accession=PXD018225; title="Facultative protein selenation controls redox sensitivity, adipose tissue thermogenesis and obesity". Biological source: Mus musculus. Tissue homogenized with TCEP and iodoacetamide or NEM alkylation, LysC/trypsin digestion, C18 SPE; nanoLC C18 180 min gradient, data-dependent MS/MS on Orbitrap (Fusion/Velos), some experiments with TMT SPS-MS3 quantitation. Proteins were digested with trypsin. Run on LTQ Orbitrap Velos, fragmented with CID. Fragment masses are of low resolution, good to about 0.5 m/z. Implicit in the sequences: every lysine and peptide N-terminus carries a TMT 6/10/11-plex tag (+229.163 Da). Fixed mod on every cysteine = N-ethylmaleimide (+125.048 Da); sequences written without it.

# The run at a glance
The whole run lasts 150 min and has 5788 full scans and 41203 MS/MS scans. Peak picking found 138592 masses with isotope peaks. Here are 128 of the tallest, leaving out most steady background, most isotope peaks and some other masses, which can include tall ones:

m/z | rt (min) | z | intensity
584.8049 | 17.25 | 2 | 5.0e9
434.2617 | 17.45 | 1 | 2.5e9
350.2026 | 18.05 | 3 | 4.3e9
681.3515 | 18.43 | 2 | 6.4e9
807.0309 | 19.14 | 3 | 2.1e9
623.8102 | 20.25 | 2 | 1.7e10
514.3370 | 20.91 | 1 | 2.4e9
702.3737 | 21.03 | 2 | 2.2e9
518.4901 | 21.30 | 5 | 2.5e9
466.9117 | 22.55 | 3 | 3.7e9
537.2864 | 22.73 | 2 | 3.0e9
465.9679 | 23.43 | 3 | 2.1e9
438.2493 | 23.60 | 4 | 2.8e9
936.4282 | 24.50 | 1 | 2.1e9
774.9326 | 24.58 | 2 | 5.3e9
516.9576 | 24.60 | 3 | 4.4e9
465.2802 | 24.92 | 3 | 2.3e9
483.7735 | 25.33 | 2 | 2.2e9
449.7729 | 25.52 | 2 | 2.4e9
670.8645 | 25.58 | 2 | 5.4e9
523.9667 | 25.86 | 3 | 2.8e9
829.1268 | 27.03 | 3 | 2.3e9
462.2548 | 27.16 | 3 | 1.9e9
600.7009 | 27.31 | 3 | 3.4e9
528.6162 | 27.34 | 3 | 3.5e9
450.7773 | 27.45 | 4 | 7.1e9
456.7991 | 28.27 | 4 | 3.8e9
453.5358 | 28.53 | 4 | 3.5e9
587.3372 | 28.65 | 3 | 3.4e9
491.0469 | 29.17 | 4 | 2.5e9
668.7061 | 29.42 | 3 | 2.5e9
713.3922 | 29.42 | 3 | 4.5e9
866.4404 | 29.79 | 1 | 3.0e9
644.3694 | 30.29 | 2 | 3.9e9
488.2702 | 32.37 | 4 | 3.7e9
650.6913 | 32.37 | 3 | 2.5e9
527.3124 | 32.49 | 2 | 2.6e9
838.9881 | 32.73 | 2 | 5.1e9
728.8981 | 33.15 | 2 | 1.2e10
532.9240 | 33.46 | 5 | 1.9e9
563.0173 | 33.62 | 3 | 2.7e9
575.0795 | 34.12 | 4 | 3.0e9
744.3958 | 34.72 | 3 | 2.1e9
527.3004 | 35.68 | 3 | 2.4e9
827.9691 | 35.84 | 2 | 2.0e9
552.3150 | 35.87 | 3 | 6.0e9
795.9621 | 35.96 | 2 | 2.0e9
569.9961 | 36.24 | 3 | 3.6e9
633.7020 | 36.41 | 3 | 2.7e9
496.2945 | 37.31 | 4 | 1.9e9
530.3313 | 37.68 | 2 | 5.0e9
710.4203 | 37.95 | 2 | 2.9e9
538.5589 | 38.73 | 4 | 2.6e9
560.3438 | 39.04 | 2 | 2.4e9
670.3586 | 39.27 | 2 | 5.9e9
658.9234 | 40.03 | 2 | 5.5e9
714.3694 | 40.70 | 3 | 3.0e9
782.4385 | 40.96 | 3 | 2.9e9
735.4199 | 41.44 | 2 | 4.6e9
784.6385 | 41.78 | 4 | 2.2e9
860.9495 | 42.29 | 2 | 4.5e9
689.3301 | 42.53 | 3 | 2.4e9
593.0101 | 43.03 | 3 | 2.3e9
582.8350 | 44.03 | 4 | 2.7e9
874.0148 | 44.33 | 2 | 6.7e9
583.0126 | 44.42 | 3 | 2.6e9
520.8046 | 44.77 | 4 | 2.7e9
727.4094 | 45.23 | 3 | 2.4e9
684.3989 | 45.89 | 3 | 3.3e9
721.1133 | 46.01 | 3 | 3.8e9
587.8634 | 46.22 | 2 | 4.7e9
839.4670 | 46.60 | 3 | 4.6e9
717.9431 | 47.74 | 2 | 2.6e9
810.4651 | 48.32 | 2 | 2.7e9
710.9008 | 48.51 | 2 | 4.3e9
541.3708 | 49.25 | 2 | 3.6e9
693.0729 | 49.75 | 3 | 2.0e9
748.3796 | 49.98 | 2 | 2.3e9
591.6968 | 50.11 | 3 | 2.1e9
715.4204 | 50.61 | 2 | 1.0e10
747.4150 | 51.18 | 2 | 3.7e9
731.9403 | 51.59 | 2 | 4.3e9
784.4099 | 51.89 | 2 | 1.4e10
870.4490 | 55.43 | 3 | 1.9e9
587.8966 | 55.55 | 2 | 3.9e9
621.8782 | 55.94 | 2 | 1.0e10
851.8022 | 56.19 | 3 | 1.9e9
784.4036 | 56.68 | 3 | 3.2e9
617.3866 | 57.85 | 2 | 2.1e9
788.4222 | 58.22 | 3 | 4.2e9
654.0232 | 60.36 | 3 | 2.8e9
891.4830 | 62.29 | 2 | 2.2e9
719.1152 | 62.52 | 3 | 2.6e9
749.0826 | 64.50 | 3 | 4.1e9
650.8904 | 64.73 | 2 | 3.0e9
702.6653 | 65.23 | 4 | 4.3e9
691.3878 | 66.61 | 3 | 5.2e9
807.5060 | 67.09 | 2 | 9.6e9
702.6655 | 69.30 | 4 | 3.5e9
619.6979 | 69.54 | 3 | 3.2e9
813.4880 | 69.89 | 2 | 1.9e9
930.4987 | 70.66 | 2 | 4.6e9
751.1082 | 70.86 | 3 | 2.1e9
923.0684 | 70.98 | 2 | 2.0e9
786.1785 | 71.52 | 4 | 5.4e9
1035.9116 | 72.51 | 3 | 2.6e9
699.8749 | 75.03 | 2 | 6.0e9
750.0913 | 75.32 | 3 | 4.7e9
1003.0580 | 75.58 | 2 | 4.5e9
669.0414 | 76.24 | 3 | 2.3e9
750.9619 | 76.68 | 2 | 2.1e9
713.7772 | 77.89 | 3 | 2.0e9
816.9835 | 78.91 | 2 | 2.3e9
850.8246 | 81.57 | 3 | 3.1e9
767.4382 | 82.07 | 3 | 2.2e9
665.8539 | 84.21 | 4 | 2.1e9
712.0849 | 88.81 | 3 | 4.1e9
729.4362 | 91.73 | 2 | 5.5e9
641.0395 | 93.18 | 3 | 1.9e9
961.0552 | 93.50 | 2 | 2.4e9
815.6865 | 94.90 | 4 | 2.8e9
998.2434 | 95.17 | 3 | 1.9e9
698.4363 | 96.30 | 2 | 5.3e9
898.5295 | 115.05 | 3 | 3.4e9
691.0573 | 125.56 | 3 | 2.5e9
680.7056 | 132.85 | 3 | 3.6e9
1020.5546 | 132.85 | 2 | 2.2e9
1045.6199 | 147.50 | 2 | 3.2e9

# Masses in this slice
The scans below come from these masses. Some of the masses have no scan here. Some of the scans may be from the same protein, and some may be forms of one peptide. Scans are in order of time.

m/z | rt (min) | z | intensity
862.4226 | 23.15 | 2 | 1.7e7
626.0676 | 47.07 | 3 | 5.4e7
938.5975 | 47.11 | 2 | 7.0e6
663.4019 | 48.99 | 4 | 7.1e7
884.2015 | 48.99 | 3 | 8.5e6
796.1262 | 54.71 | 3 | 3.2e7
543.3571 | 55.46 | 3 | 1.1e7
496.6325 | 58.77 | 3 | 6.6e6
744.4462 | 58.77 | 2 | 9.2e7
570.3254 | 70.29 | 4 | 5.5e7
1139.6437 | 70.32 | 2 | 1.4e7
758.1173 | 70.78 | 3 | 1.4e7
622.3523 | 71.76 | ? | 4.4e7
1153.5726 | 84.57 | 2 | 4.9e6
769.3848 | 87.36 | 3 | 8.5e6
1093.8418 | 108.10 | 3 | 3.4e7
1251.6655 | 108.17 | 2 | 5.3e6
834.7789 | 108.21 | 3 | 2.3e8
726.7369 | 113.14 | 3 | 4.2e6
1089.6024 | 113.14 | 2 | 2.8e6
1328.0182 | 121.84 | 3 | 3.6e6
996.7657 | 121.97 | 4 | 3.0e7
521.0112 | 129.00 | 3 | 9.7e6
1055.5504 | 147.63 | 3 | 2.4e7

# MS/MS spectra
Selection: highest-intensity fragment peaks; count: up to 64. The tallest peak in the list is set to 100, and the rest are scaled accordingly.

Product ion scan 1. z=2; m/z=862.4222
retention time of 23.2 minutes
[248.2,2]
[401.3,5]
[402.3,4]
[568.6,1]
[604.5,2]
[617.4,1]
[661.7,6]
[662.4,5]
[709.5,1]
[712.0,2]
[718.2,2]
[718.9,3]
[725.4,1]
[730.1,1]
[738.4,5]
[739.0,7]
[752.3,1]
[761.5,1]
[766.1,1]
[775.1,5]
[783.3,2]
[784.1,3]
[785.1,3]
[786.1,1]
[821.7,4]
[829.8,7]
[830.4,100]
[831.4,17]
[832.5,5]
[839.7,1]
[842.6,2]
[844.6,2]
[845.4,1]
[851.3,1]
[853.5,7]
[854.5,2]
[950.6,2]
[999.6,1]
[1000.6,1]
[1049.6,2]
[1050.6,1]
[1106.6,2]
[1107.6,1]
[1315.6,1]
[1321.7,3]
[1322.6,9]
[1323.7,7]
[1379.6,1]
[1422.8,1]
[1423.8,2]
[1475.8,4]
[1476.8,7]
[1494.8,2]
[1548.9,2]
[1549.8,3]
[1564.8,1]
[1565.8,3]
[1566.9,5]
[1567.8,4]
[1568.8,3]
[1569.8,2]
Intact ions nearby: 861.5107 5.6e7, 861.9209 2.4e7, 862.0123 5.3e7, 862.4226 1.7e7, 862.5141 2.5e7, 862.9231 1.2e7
Peptide call: ATTDGGDGTSSEQIR (prob. 0.35)
Labelled peaks:
1322.6 → y13+
661.7 → y13++
1549.8 → b14+
830.4 → b7-NH3+
853.5 → prec-H2O++
831.4 → b7-NH3+ isotope
1323.7 → y13+ isotope

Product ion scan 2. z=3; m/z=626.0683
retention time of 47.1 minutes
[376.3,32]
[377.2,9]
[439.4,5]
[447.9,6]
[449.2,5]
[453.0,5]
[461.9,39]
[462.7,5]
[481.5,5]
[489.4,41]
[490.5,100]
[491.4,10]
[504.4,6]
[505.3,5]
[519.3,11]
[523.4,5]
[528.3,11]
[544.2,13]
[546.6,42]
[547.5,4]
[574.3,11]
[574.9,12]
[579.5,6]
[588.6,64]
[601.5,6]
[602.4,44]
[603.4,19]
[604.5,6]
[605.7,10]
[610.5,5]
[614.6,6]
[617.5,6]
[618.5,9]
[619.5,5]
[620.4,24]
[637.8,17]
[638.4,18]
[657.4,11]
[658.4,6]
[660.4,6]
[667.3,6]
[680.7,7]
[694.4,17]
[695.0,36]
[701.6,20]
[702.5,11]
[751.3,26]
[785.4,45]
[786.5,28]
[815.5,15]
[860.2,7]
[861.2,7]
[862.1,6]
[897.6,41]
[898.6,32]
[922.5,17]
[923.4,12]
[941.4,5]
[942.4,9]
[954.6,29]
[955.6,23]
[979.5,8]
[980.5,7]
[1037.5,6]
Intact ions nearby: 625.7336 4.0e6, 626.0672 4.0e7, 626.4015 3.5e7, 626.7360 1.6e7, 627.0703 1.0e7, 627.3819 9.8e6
Peptide call: SGVALQHGPVVLLK (prob. 0.99)
Labelled peaks:
376.3 → y1+ +K
489.4 → y2+ +L
602.4 → y3+ +L
701.6 → y4+ +V
897.6 → y6+ +PV
954.6 → y7+ +G
546.6 → y8++ +H
610.5 → y9++ +Q
544.2 → b4+
657.4 → b5+ +L
785.4 → b6+ +Q
922.5 → b7+ +H
461.9 → b7++
979.5 → b8+ +G
490.5 → b8++
588.6 → b10++ +PV
637.8 → b11++ +V
694.4 → b12++ +L
751.3 → b13++ +L
377.2 → y1+ isotope
603.4 → y3+ isotope
786.5 → b6+ isotope
923.4 → b7+ isotope

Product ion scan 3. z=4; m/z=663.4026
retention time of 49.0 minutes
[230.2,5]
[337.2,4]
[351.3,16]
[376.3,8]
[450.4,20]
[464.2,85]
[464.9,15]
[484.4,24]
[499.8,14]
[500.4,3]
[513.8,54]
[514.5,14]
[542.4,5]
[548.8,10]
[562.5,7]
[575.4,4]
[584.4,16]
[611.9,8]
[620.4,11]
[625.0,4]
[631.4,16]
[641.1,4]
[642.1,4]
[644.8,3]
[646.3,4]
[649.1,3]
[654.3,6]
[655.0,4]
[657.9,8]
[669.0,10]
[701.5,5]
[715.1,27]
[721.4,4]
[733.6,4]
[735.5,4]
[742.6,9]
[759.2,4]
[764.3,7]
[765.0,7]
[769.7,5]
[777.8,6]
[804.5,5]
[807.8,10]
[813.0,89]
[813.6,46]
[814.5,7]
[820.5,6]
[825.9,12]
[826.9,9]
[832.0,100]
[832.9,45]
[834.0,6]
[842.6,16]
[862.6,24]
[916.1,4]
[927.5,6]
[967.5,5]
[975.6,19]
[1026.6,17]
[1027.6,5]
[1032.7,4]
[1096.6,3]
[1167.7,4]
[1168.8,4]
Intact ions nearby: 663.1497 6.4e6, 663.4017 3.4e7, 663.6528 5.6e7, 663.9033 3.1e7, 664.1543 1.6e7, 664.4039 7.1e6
Peptide call: KNPEVPVNFAEFSKK (prob. 0.99)
Labelled peaks:
376.3 → y1+ +K
820.5 → y3+ +SK
967.5 → y4+ +F
484.4 → y4++
1096.6 → y5+ +E
548.8 → y5++
1167.7 → y6+ +A
584.4 → y6++
657.9 → y7++ +F
715.1 → y8++ +N
813.0 → y10++ +PV
862.6 → y11++ +V
975.6 → y13++ +PE
1032.7 → y14++ +N
701.5 → b2+ +KN
351.3 → b2++
927.5 → b4+ +PE
464.2 → b4++
1026.6 → b5+ +V
513.8 → b5++
562.5 → b6++ +P
611.9 → b7++ +V
669.0 → b8++ +N
742.6 → b9++ +F
842.6 → b11++ +AE
916.1 → b12++ +F
1027.6 → b5+ isotope

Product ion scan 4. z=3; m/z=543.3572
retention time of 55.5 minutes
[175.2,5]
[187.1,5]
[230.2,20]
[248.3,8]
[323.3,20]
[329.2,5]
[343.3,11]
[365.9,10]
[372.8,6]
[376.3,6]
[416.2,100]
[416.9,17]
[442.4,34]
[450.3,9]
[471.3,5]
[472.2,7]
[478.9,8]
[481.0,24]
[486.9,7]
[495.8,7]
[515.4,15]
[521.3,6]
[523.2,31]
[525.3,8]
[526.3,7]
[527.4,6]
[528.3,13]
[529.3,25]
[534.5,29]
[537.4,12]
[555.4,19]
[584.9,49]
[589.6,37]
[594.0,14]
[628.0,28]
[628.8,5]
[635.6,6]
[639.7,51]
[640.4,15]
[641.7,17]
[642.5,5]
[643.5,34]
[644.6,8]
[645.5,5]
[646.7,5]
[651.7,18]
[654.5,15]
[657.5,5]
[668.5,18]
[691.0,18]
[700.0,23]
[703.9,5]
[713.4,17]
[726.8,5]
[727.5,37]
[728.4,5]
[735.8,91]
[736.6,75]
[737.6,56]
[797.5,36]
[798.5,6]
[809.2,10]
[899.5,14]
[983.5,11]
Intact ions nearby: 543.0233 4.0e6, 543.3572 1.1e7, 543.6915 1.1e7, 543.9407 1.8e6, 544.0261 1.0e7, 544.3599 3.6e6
Peptide call: LVILEGELKR (prob. 0.99)
Labelled peaks:
175.2 → y1+ +R
323.3 → y3++ +LK
416.2 → y5++ +GE
481.0 → y6++ +E
594.0 → y8++ +IL
643.5 → y9++ +V
343.3 → b1+ +L
442.4 → b2+ +V
555.4 → b3+ +I
668.5 → b4+ +L
797.5 → b5+ +E
983.5 → b7+ +GE
727.5 → b9++ +LK
515.4 → y2-NH3+
528.3 → y7-H2O++
798.5 → b5+ isotope

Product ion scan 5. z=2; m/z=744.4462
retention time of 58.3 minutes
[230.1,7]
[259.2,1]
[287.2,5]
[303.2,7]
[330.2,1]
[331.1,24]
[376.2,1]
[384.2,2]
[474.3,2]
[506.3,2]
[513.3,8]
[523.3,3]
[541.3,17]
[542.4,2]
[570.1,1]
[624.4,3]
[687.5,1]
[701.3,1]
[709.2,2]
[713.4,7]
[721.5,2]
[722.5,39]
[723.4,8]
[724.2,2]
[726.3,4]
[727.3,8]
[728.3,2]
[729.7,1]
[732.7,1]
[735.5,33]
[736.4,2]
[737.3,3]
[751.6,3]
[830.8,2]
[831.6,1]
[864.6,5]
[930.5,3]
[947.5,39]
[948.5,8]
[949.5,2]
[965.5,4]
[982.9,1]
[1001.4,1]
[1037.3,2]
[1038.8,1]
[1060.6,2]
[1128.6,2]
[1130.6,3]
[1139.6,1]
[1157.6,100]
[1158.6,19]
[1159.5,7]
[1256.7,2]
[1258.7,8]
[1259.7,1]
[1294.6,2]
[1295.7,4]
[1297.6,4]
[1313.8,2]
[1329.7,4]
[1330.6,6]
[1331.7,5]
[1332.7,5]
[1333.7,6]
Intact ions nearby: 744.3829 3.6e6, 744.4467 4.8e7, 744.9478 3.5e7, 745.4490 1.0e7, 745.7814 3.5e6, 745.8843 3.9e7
Peptide call: TPIPILTYQGR (prob. 0.99)
Labelled peaks:
624.4 → y5+
737.3 → y6+ +L
947.5 → y8+ +PI
474.3 → y8++
1060.6 → y9+ +I
1157.6 → y10+ +P
331.1 → b1+ +T
541.3 → b3+ +PI
751.6 → b5+ +PI
864.6 → b6+ +L
965.5 → b7+ +T
1256.7 → b9+ +YQ
1313.8 → b10+ +G
930.5 → y8-NH3+
1295.7 → b10-H2O+
303.2 → a1+
513.3 → a3+
735.5 → prec-H2O++
542.4 → b3+ isotope
948.5 → y8+ isotope
1158.6 → y10+ isotope

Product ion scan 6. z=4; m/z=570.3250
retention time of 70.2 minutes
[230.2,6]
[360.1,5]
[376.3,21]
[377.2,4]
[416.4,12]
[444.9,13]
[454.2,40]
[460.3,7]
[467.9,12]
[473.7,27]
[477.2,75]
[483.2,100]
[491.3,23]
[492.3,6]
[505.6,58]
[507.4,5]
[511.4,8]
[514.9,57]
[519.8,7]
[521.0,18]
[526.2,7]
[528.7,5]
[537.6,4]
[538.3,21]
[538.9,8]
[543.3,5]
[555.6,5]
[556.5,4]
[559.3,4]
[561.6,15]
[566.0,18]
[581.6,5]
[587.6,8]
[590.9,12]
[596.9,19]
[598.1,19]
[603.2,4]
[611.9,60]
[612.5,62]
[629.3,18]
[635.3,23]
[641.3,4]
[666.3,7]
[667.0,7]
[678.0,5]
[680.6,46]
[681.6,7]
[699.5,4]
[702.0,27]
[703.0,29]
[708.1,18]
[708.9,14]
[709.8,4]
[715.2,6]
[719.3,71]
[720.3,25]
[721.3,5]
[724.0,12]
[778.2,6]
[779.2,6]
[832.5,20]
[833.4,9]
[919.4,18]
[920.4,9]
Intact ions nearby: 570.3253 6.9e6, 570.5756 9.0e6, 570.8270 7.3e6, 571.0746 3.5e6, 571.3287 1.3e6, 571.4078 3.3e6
Peptide call: MIKPFFHSLCDK (prob. 0.99)
Labelled peaks:
376.3 → y1+ +K
491.3 → y2+ +D
719.3 → y3+ +C
360.1 → y3++
832.5 → y4+ +L
919.4 → y5+ +S
460.3 → y5++
528.7 → y6++ +H
416.4 → b3++ +MIK
538.3 → b5++ +PF
611.9 → b6++ +F
680.6 → b7++ +H
454.2 → b7+++
724.0 → b8++ +S
521.0 → b9+++ +L
635.3 → b11+++ +CD
519.8 → y6-H2O++
483.2 → b8+++ or y9+++
566.0 → prec-H2O++++
377.2 → y1+ isotope
492.3 → y2+ isotope
720.3 → y3+ isotope
833.4 → y4+ isotope
920.4 → y5+ isotope

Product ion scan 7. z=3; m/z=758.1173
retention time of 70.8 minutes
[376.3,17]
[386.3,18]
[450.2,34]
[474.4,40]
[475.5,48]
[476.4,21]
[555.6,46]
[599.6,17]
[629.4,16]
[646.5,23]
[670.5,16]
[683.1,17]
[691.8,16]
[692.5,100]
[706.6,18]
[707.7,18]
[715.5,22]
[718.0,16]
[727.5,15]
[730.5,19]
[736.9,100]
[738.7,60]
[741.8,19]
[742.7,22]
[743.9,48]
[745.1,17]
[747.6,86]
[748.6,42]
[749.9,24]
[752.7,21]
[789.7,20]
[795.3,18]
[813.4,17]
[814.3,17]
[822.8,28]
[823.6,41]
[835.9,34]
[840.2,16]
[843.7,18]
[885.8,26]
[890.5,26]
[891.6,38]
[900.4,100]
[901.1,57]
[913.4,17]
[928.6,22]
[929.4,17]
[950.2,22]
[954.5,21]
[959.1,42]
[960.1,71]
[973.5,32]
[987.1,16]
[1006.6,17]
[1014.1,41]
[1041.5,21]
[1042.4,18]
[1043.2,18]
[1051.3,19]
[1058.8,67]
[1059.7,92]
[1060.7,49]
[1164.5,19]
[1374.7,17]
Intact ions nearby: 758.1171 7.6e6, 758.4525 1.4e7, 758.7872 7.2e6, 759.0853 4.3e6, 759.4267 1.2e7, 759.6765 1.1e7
Peptide call: ALKQPLSADTLSDVLSR (prob. 0.90)
Labelled peaks:
474.4 → y4+
890.5 → y8+
450.2 → b4++
555.6 → b6++ +PL
900.4 → b13++
683.1 → b9-H2O++
386.3 → a2+ or b3++
742.7 → b10++ or y14-H2O++

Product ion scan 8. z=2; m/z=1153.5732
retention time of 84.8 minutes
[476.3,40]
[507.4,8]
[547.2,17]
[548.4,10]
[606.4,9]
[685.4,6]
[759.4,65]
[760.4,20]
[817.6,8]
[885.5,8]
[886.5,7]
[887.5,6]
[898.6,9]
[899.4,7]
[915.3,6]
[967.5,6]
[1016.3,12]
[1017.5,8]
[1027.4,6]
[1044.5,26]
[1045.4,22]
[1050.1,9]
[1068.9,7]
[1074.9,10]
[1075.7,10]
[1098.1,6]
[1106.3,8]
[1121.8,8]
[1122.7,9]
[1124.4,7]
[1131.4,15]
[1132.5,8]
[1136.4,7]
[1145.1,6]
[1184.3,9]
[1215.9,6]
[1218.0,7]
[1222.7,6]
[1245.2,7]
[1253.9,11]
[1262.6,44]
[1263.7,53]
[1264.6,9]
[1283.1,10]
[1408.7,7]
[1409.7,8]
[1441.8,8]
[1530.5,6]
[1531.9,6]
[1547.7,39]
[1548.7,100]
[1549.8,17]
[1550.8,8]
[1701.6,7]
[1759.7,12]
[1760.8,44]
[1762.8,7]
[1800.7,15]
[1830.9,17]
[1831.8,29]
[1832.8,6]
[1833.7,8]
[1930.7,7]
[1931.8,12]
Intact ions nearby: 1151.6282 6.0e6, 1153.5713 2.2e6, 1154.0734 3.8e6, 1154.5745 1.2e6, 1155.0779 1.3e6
Peptide call: MDAPDGCPPAVYEVMK (prob. 0.99)
Labelled peaks:
507.4 → y2+ +MK
606.4 → y3+ +V
898.6 → y5+ +YE
1262.6 → y9+
1547.7 → y11+ +GC
1759.7 → y13+ +PD
1830.9 → y14+ +A
476.3 → b2+ +MD
547.2 → b3+ +A
759.4 → b5+ +PD
1044.5 → b7+ +GC
1408.7 → b11+
1930.7 → b15+
1124.4 → b8-NH3+
1016.3 → a7+
760.4 → b5+ isotope

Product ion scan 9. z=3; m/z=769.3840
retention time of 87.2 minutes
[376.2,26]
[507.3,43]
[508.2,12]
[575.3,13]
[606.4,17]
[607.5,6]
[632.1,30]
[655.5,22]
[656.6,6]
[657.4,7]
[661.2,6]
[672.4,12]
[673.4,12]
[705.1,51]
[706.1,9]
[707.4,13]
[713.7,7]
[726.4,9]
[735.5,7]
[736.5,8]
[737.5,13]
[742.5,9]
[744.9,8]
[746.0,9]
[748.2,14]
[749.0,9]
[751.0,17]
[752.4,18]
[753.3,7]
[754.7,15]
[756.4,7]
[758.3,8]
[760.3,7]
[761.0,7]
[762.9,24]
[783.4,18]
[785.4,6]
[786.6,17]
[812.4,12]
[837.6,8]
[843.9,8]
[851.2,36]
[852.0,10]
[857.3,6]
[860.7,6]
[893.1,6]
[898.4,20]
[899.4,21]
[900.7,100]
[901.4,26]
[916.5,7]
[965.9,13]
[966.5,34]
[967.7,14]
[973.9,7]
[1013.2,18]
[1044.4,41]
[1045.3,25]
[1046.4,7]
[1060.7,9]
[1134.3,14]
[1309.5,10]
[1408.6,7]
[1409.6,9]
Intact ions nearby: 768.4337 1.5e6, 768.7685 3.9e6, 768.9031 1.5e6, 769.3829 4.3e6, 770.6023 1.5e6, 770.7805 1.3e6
Same neutral mass as scan 8, in a different charge state, but 2 min later. The peaks in common include that scan's b7+, b11+, y2+, y3+ and y5+.
Peptide call: MDAPDGCPPAVYEVMK (prob. 0.99)
Labelled peaks:
376.2 → y1+ +K
507.3 → y2+ +M
606.4 → y3+ +V
735.5 → y4+ +E
898.4 → y5+ +Y
632.1 → y9++
746.0 → y10++ +C
1044.4 → b7+
1309.5 → b10+ +PPA
655.5 → b10++
1408.6 → b11+ +V
705.1 → b11++
786.6 → b12++ +Y
851.2 → b13++ +E
900.7 → b14++ +V
965.9 → b15++ +M
508.2 → y2+ isotope
607.5 → y3+ isotope
1045.3 → b7+ isotope

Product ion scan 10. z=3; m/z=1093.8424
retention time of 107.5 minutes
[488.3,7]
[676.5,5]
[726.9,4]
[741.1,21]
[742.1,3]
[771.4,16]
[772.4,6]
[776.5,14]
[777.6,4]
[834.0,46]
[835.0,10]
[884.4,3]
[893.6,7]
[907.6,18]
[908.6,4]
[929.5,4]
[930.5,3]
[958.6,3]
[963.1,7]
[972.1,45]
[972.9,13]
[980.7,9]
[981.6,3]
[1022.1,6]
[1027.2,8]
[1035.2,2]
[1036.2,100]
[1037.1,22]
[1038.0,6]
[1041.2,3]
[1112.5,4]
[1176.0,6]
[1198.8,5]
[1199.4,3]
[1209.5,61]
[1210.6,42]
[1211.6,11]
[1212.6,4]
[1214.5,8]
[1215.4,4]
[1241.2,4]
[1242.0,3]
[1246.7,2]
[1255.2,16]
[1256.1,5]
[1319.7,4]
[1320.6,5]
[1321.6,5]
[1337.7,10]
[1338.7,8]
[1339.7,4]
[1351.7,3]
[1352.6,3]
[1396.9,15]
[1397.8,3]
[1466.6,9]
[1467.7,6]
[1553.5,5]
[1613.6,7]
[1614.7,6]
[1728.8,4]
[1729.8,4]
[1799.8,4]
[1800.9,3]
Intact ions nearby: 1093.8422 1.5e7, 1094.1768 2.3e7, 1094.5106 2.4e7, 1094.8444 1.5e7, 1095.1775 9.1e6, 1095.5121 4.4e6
Peptide call: TAGLCEGCHEADFEQPCLPADSLLR (prob. 0.99)
Labelled peaks:
488.3 → y4+
771.4 → y7+ +PAD
884.4 → y8+ +L
1112.5 → y9+ +C
1209.5 → y10+ +P
1337.7 → y11+ +Q
1466.6 → y12+ +E
1613.6 → y13+ +F
1728.8 → y14+ +D
1799.8 → y15+ +A
1176.0 → y19++
929.5 → b6+
1214.5 → b8+ +GC
1351.7 → b9+ +H
741.1 → b10++ +E
776.5 → b11++ +A
834.0 → b12++ +D
907.6 → b13++ +F
972.1 → b14++ +E
1036.2 → b15++ +Q
1255.2 → b18++ +PCL
1396.9 → b21++ +PAD
1319.7 → y11-H2O+
1320.6 → y11-NH3+
930.5 → b6+ isotope
1210.6 → y10+ isotope
1215.4 → b8+ isotope
1321.6 → y11-NH3+ isotope
1338.7 → y11+ isotope
1352.6 → b9+ isotope
1467.7 → y12+ isotope
1614.7 → y13+ isotope
1729.8 → y14+ isotope
1800.9 → y15+ isotope

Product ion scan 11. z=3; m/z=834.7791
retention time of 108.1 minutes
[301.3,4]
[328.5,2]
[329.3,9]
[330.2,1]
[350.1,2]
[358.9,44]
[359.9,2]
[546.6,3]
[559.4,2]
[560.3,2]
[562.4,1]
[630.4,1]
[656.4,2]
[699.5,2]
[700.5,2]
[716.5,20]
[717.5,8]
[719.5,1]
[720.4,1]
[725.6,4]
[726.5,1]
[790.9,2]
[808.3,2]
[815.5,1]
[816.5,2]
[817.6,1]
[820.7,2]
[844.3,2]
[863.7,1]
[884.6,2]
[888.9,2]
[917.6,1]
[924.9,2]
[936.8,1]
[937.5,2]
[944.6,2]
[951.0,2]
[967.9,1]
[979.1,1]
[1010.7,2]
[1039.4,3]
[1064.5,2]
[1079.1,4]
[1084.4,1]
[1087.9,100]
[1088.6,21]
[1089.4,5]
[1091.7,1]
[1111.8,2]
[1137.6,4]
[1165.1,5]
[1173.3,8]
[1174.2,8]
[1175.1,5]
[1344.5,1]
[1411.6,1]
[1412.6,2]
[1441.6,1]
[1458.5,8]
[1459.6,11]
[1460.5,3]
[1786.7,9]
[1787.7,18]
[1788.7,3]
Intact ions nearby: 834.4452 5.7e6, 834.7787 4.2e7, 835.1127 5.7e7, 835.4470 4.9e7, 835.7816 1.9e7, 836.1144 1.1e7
Peptide call: VPGFGETFSMEFLDPSKR (prob. 0.99)
Labelled peaks:
716.5 → y4+
358.9 → y4++
546.6 → y7++ +FLD
1039.4 → y16++
1087.9 → y17++ +P
725.6 → y17+++
329.3 → b1+ +V
816.5 → b6+
1786.7 → b14+
1165.1 → b17++ +PSK
301.3 → a1+
717.5 → y4+ isotope
817.6 → b6+ isotope

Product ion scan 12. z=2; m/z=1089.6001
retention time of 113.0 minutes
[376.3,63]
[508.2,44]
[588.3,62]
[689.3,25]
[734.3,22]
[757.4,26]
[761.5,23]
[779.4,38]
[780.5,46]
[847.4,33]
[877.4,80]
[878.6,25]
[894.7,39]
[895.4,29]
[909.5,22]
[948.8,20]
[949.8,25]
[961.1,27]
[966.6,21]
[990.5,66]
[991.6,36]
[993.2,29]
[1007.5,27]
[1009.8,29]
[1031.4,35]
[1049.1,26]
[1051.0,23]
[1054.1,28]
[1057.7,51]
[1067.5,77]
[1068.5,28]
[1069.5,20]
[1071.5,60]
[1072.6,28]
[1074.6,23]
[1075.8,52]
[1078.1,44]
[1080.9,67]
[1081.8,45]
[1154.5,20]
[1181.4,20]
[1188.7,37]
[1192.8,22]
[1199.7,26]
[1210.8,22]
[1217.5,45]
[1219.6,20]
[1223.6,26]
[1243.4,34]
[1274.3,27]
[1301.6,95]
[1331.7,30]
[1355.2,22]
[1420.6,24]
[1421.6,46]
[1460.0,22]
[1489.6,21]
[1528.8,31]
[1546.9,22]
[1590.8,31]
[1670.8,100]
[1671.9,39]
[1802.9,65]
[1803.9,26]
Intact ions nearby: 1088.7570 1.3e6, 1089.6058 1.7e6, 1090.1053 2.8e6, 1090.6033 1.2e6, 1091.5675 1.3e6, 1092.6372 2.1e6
Peptide call: MFPELNNLLSTTPDK (prob. 0.99)
Labelled peaks:
376.3 → y1+ +K
588.3 → y3+ +PD
689.3 → y4+ +T
877.4 → y6+ +ST
990.5 → y7+ +L
1217.5 → y9+ +NL
1331.7 → y10+ +N
1670.8 → y13+ +PEL
909.5 → y14++ +F
508.2 → b2+ +MF
734.3 → b4+ +PE
847.4 → b5+ +L
1075.8 → b7+ +NN
1188.7 → b8+ +L
1301.6 → b9+ +L
1489.6 → b11+ +ST
1590.8 → b12+ +T
1802.9 → b14+ +PD
1199.7 → y9-H2O+
1080.9 → prec-H2O++
991.6 → y7+ isotope
1671.9 → y13+ isotope
1803.9 → b14+ isotope

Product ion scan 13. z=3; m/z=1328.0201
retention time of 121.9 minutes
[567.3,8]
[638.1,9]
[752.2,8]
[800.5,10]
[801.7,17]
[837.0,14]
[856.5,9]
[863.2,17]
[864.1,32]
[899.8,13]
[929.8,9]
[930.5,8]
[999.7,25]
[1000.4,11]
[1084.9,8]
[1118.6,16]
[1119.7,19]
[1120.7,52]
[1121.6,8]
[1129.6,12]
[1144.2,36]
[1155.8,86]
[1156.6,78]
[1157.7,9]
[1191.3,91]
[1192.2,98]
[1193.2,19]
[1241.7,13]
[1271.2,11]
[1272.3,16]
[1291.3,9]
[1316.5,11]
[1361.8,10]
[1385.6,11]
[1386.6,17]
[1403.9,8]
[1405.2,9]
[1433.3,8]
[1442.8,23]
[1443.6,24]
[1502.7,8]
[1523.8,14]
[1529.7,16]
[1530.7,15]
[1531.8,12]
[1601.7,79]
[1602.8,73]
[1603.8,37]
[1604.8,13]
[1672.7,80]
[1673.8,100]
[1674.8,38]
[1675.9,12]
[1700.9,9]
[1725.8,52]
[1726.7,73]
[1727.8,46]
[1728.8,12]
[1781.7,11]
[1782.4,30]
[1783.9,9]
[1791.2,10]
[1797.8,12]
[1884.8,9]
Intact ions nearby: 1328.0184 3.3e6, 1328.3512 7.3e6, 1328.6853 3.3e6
Peptide call: LASPSGSTSSGLEVVAPEVTSAPVSGPGILDDSATICR (prob. 0.90)
Labelled peaks:
1118.6 → y9+
1385.6 → y12+ +PGI
1442.8 → y13+ +G
1529.7 → y14+ +S
1725.8 → y16+ +PV
1155.8 → y22++
1191.3 → y23++ +A
930.5 → b8+
1502.7 → b14+
1601.7 → b15+ +V
1672.7 → b16+ +A
999.7 → b19++ +PEV
1443.6 → y13+ isotope
1530.7 → y14+ isotope
1602.8 → b15+ isotope
1673.8 → b16+ isotope

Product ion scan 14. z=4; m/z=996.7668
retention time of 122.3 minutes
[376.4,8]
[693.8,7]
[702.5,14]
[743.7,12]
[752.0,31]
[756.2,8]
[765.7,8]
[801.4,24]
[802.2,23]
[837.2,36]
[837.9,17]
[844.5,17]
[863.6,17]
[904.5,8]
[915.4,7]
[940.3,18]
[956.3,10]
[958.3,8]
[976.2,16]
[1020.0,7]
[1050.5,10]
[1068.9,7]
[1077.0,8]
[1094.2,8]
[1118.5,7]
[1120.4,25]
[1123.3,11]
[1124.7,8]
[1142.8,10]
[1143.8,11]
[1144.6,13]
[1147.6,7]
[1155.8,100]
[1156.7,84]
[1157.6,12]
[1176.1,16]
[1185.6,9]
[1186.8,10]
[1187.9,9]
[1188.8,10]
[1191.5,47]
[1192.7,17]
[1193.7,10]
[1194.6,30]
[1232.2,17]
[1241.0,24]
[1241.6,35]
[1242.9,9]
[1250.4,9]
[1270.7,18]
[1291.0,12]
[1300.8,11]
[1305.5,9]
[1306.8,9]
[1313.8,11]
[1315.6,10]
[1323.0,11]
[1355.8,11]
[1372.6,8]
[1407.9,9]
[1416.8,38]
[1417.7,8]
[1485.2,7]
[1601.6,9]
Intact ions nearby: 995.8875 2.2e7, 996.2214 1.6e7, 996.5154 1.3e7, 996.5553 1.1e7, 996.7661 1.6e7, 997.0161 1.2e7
Peptide call: LASPSGSTSSGLEVVAPEVTSAPVSGPGILDDSATICR at M+2 (prob. 0.60) or ECPQQESDIVFLIDGSGSINNIDFQKM[Oxidation]K (prob. 0.05)
The fragments do not clearly separate these candidates.
Labelled peaks (top candidate):
1118.5 → y9+
765.7 → y14++
863.6 → y16++ +PV
1155.8 → y22++
1191.5 → y23++ +A
1241.0 → y24++ +V
752.0 → b14++
837.2 → b16++ +VA
1050.5 → b20++
1120.4 → b22-H2O++
801.4 → a7+ or b15++
1270.7 → b25++ or y11-H2O+

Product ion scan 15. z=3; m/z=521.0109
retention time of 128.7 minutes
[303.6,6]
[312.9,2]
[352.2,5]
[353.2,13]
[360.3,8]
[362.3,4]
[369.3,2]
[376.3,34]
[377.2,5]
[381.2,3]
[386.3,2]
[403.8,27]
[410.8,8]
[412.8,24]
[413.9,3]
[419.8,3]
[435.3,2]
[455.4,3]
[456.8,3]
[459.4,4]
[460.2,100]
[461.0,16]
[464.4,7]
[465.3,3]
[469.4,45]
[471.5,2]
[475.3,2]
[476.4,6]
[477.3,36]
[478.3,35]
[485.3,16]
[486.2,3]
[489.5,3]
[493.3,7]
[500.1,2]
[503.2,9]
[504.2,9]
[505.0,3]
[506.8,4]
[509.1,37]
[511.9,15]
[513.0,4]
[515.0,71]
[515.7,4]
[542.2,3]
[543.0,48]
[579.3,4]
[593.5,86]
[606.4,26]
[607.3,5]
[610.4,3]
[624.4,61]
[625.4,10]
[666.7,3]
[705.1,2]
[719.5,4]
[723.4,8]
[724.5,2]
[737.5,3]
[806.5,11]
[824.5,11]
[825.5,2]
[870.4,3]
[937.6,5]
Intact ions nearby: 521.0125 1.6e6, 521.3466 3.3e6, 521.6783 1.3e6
Peptide call: ALPVLTLFTK (prob. 0.99)
Labelled peaks:
376.3 → y1+ +K
477.3 → y2+ +T
624.4 → y3+ +F
737.5 → y4+ +L
419.8 → y5++ +T
476.4 → y6++ +L
610.4 → b4+
723.4 → b5+ +L
824.5 → b6+ +T
412.8 → b6++
937.6 → b7+ +L
469.4 → b7++
543.0 → b8++ +F
593.5 → b9++ +T
606.4 → y3-H2O+
719.5 → y4-H2O+
410.8 → y5-H2O++
493.3 → b3-H2O+
353.2 → b5-H2O++
806.5 → b6-H2O+
403.8 → b6-H2O++
386.3 → a2+
460.2 → b7-H2O++ or y2-NH3+
515.0 → prec-H2O+++
377.2 → y1+ isotope
625.4 → y3+ isotope
724.5 → b5+ isotope
825.5 → b6+ isotope

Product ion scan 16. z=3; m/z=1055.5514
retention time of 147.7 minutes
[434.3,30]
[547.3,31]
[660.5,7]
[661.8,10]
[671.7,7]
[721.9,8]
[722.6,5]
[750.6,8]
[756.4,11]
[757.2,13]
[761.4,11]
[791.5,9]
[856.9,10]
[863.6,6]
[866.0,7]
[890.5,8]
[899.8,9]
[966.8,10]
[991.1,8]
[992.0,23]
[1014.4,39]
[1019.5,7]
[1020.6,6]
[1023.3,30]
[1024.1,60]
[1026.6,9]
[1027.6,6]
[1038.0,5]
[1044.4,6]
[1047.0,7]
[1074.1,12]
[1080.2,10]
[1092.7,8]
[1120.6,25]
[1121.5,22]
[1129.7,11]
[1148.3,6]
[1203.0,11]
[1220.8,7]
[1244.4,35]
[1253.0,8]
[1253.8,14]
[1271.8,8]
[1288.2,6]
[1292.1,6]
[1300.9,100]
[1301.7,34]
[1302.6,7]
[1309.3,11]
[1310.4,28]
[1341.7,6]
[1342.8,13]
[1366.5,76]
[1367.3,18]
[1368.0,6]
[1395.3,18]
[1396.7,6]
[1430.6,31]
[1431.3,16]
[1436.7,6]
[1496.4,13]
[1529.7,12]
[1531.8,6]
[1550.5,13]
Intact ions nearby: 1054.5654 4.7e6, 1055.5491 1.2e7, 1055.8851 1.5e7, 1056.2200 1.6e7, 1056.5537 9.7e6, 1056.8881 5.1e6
Peptide call: NPPVILYDEATSSLDSITEETILGAMR (prob. 0.90)
Labelled peaks:
434.3 → y4+
547.3 → y5+ +L
660.5 → y6+ +I
761.4 → y7+ +T
890.5 → y8+ +E
1019.5 → y9+ +E
1120.6 → y10+ +T
750.6 → b5+
863.6 → b6+ +L
1026.6 → b7+ +Y
1341.7 → b10+ +DEA
721.9 → b11++ +T
1529.7 → b12+ +S
966.8 → b16++
1023.3 → b17++ +I
1203.0 → b20++ +TEE
1253.0 → b21++ +T
1366.5 → b23++ +IL
1430.6 → b25++ +GA
1531.8 → y14-NH3+
1244.4 → b21-H2O++
1300.9 → b22-H2O++
856.9 → b14-H2O++ or b14-NH3++
1027.6 → b7+ isotope
1121.5 → y10+ isotope

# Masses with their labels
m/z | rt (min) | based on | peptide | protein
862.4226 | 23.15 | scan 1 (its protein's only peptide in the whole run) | ATTDGGDGTSSEQIR (only a guess) | Cntn3, if the peptide is right (rests on one peptide)
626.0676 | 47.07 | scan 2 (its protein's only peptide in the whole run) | SGVALQHGPVVLLK | Man2b2 (rests on one peptide)
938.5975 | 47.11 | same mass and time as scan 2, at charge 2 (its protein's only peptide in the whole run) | SGVALQHGPVVLLK | Man2b2 (rests on one peptide)
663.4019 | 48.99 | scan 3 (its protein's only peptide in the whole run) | KNPEVPVNFAEFSKK | Hmgb3 (rests on one peptide)
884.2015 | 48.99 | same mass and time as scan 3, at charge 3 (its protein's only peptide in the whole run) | KNPEVPVNFAEFSKK | Hmgb3 (rests on one peptide)
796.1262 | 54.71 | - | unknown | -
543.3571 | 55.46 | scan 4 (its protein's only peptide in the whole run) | LVILEGELKR | Tpm4 (rests on one peptide)
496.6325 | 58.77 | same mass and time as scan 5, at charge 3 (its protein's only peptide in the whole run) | TPIPILTYQGR | Dglucy (rests on one peptide)
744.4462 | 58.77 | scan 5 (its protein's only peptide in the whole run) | TPIPILTYQGR | Dglucy (rests on one peptide)
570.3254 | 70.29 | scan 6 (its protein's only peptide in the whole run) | MIKPFFHSLCDK | Txn (rests on one peptide)
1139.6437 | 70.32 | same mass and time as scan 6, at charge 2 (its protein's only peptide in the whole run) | MIKPFFHSLCDK | Txn (rests on one peptide)
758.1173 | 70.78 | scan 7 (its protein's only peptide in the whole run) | ALKQPLSADTLSDVLSR | Fryl (rests on one peptide)
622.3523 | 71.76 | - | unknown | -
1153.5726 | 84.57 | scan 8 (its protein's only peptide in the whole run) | MDAPDGCPPAVYEVMK | Csk (rests on one peptide)
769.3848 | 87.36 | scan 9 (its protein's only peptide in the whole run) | MDAPDGCPPAVYEVMK | Csk (rests on one peptide)
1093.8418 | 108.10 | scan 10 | TAGLCEGCHEADFEQPCLPADSLLR | Usp10
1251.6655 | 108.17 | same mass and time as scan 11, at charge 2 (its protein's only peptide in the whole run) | VPGFGETFSMEFLDPSKR | Pla2g15 (rests on one peptide)
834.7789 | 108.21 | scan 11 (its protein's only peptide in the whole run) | VPGFGETFSMEFLDPSKR | Pla2g15 (rests on one peptide)
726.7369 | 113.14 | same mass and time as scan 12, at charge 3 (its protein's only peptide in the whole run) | MFPELNNLLSTTPDK | Elp6 (rests on one peptide)
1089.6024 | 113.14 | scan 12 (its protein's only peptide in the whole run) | MFPELNNLLSTTPDK | Elp6 (rests on one peptide)
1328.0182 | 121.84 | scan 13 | LASPSGSTSSGLEVVAPEVTSAPVSGPGILDDSATICR | Trim28
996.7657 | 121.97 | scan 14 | LASPSGSTSSGLEVVAPEVTSAPVSGPGILDDSATICR at M+2 (uncertain) | Trim28, if the peptide is right
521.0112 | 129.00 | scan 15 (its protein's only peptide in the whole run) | ALPVLTLFTK | Glutaredoxin-like protein C5orf63 homolog (Q9CWB7) (rests on one peptide)
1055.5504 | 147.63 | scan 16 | NPPVILYDEATSSLDSITEETILGAMR | Abcb7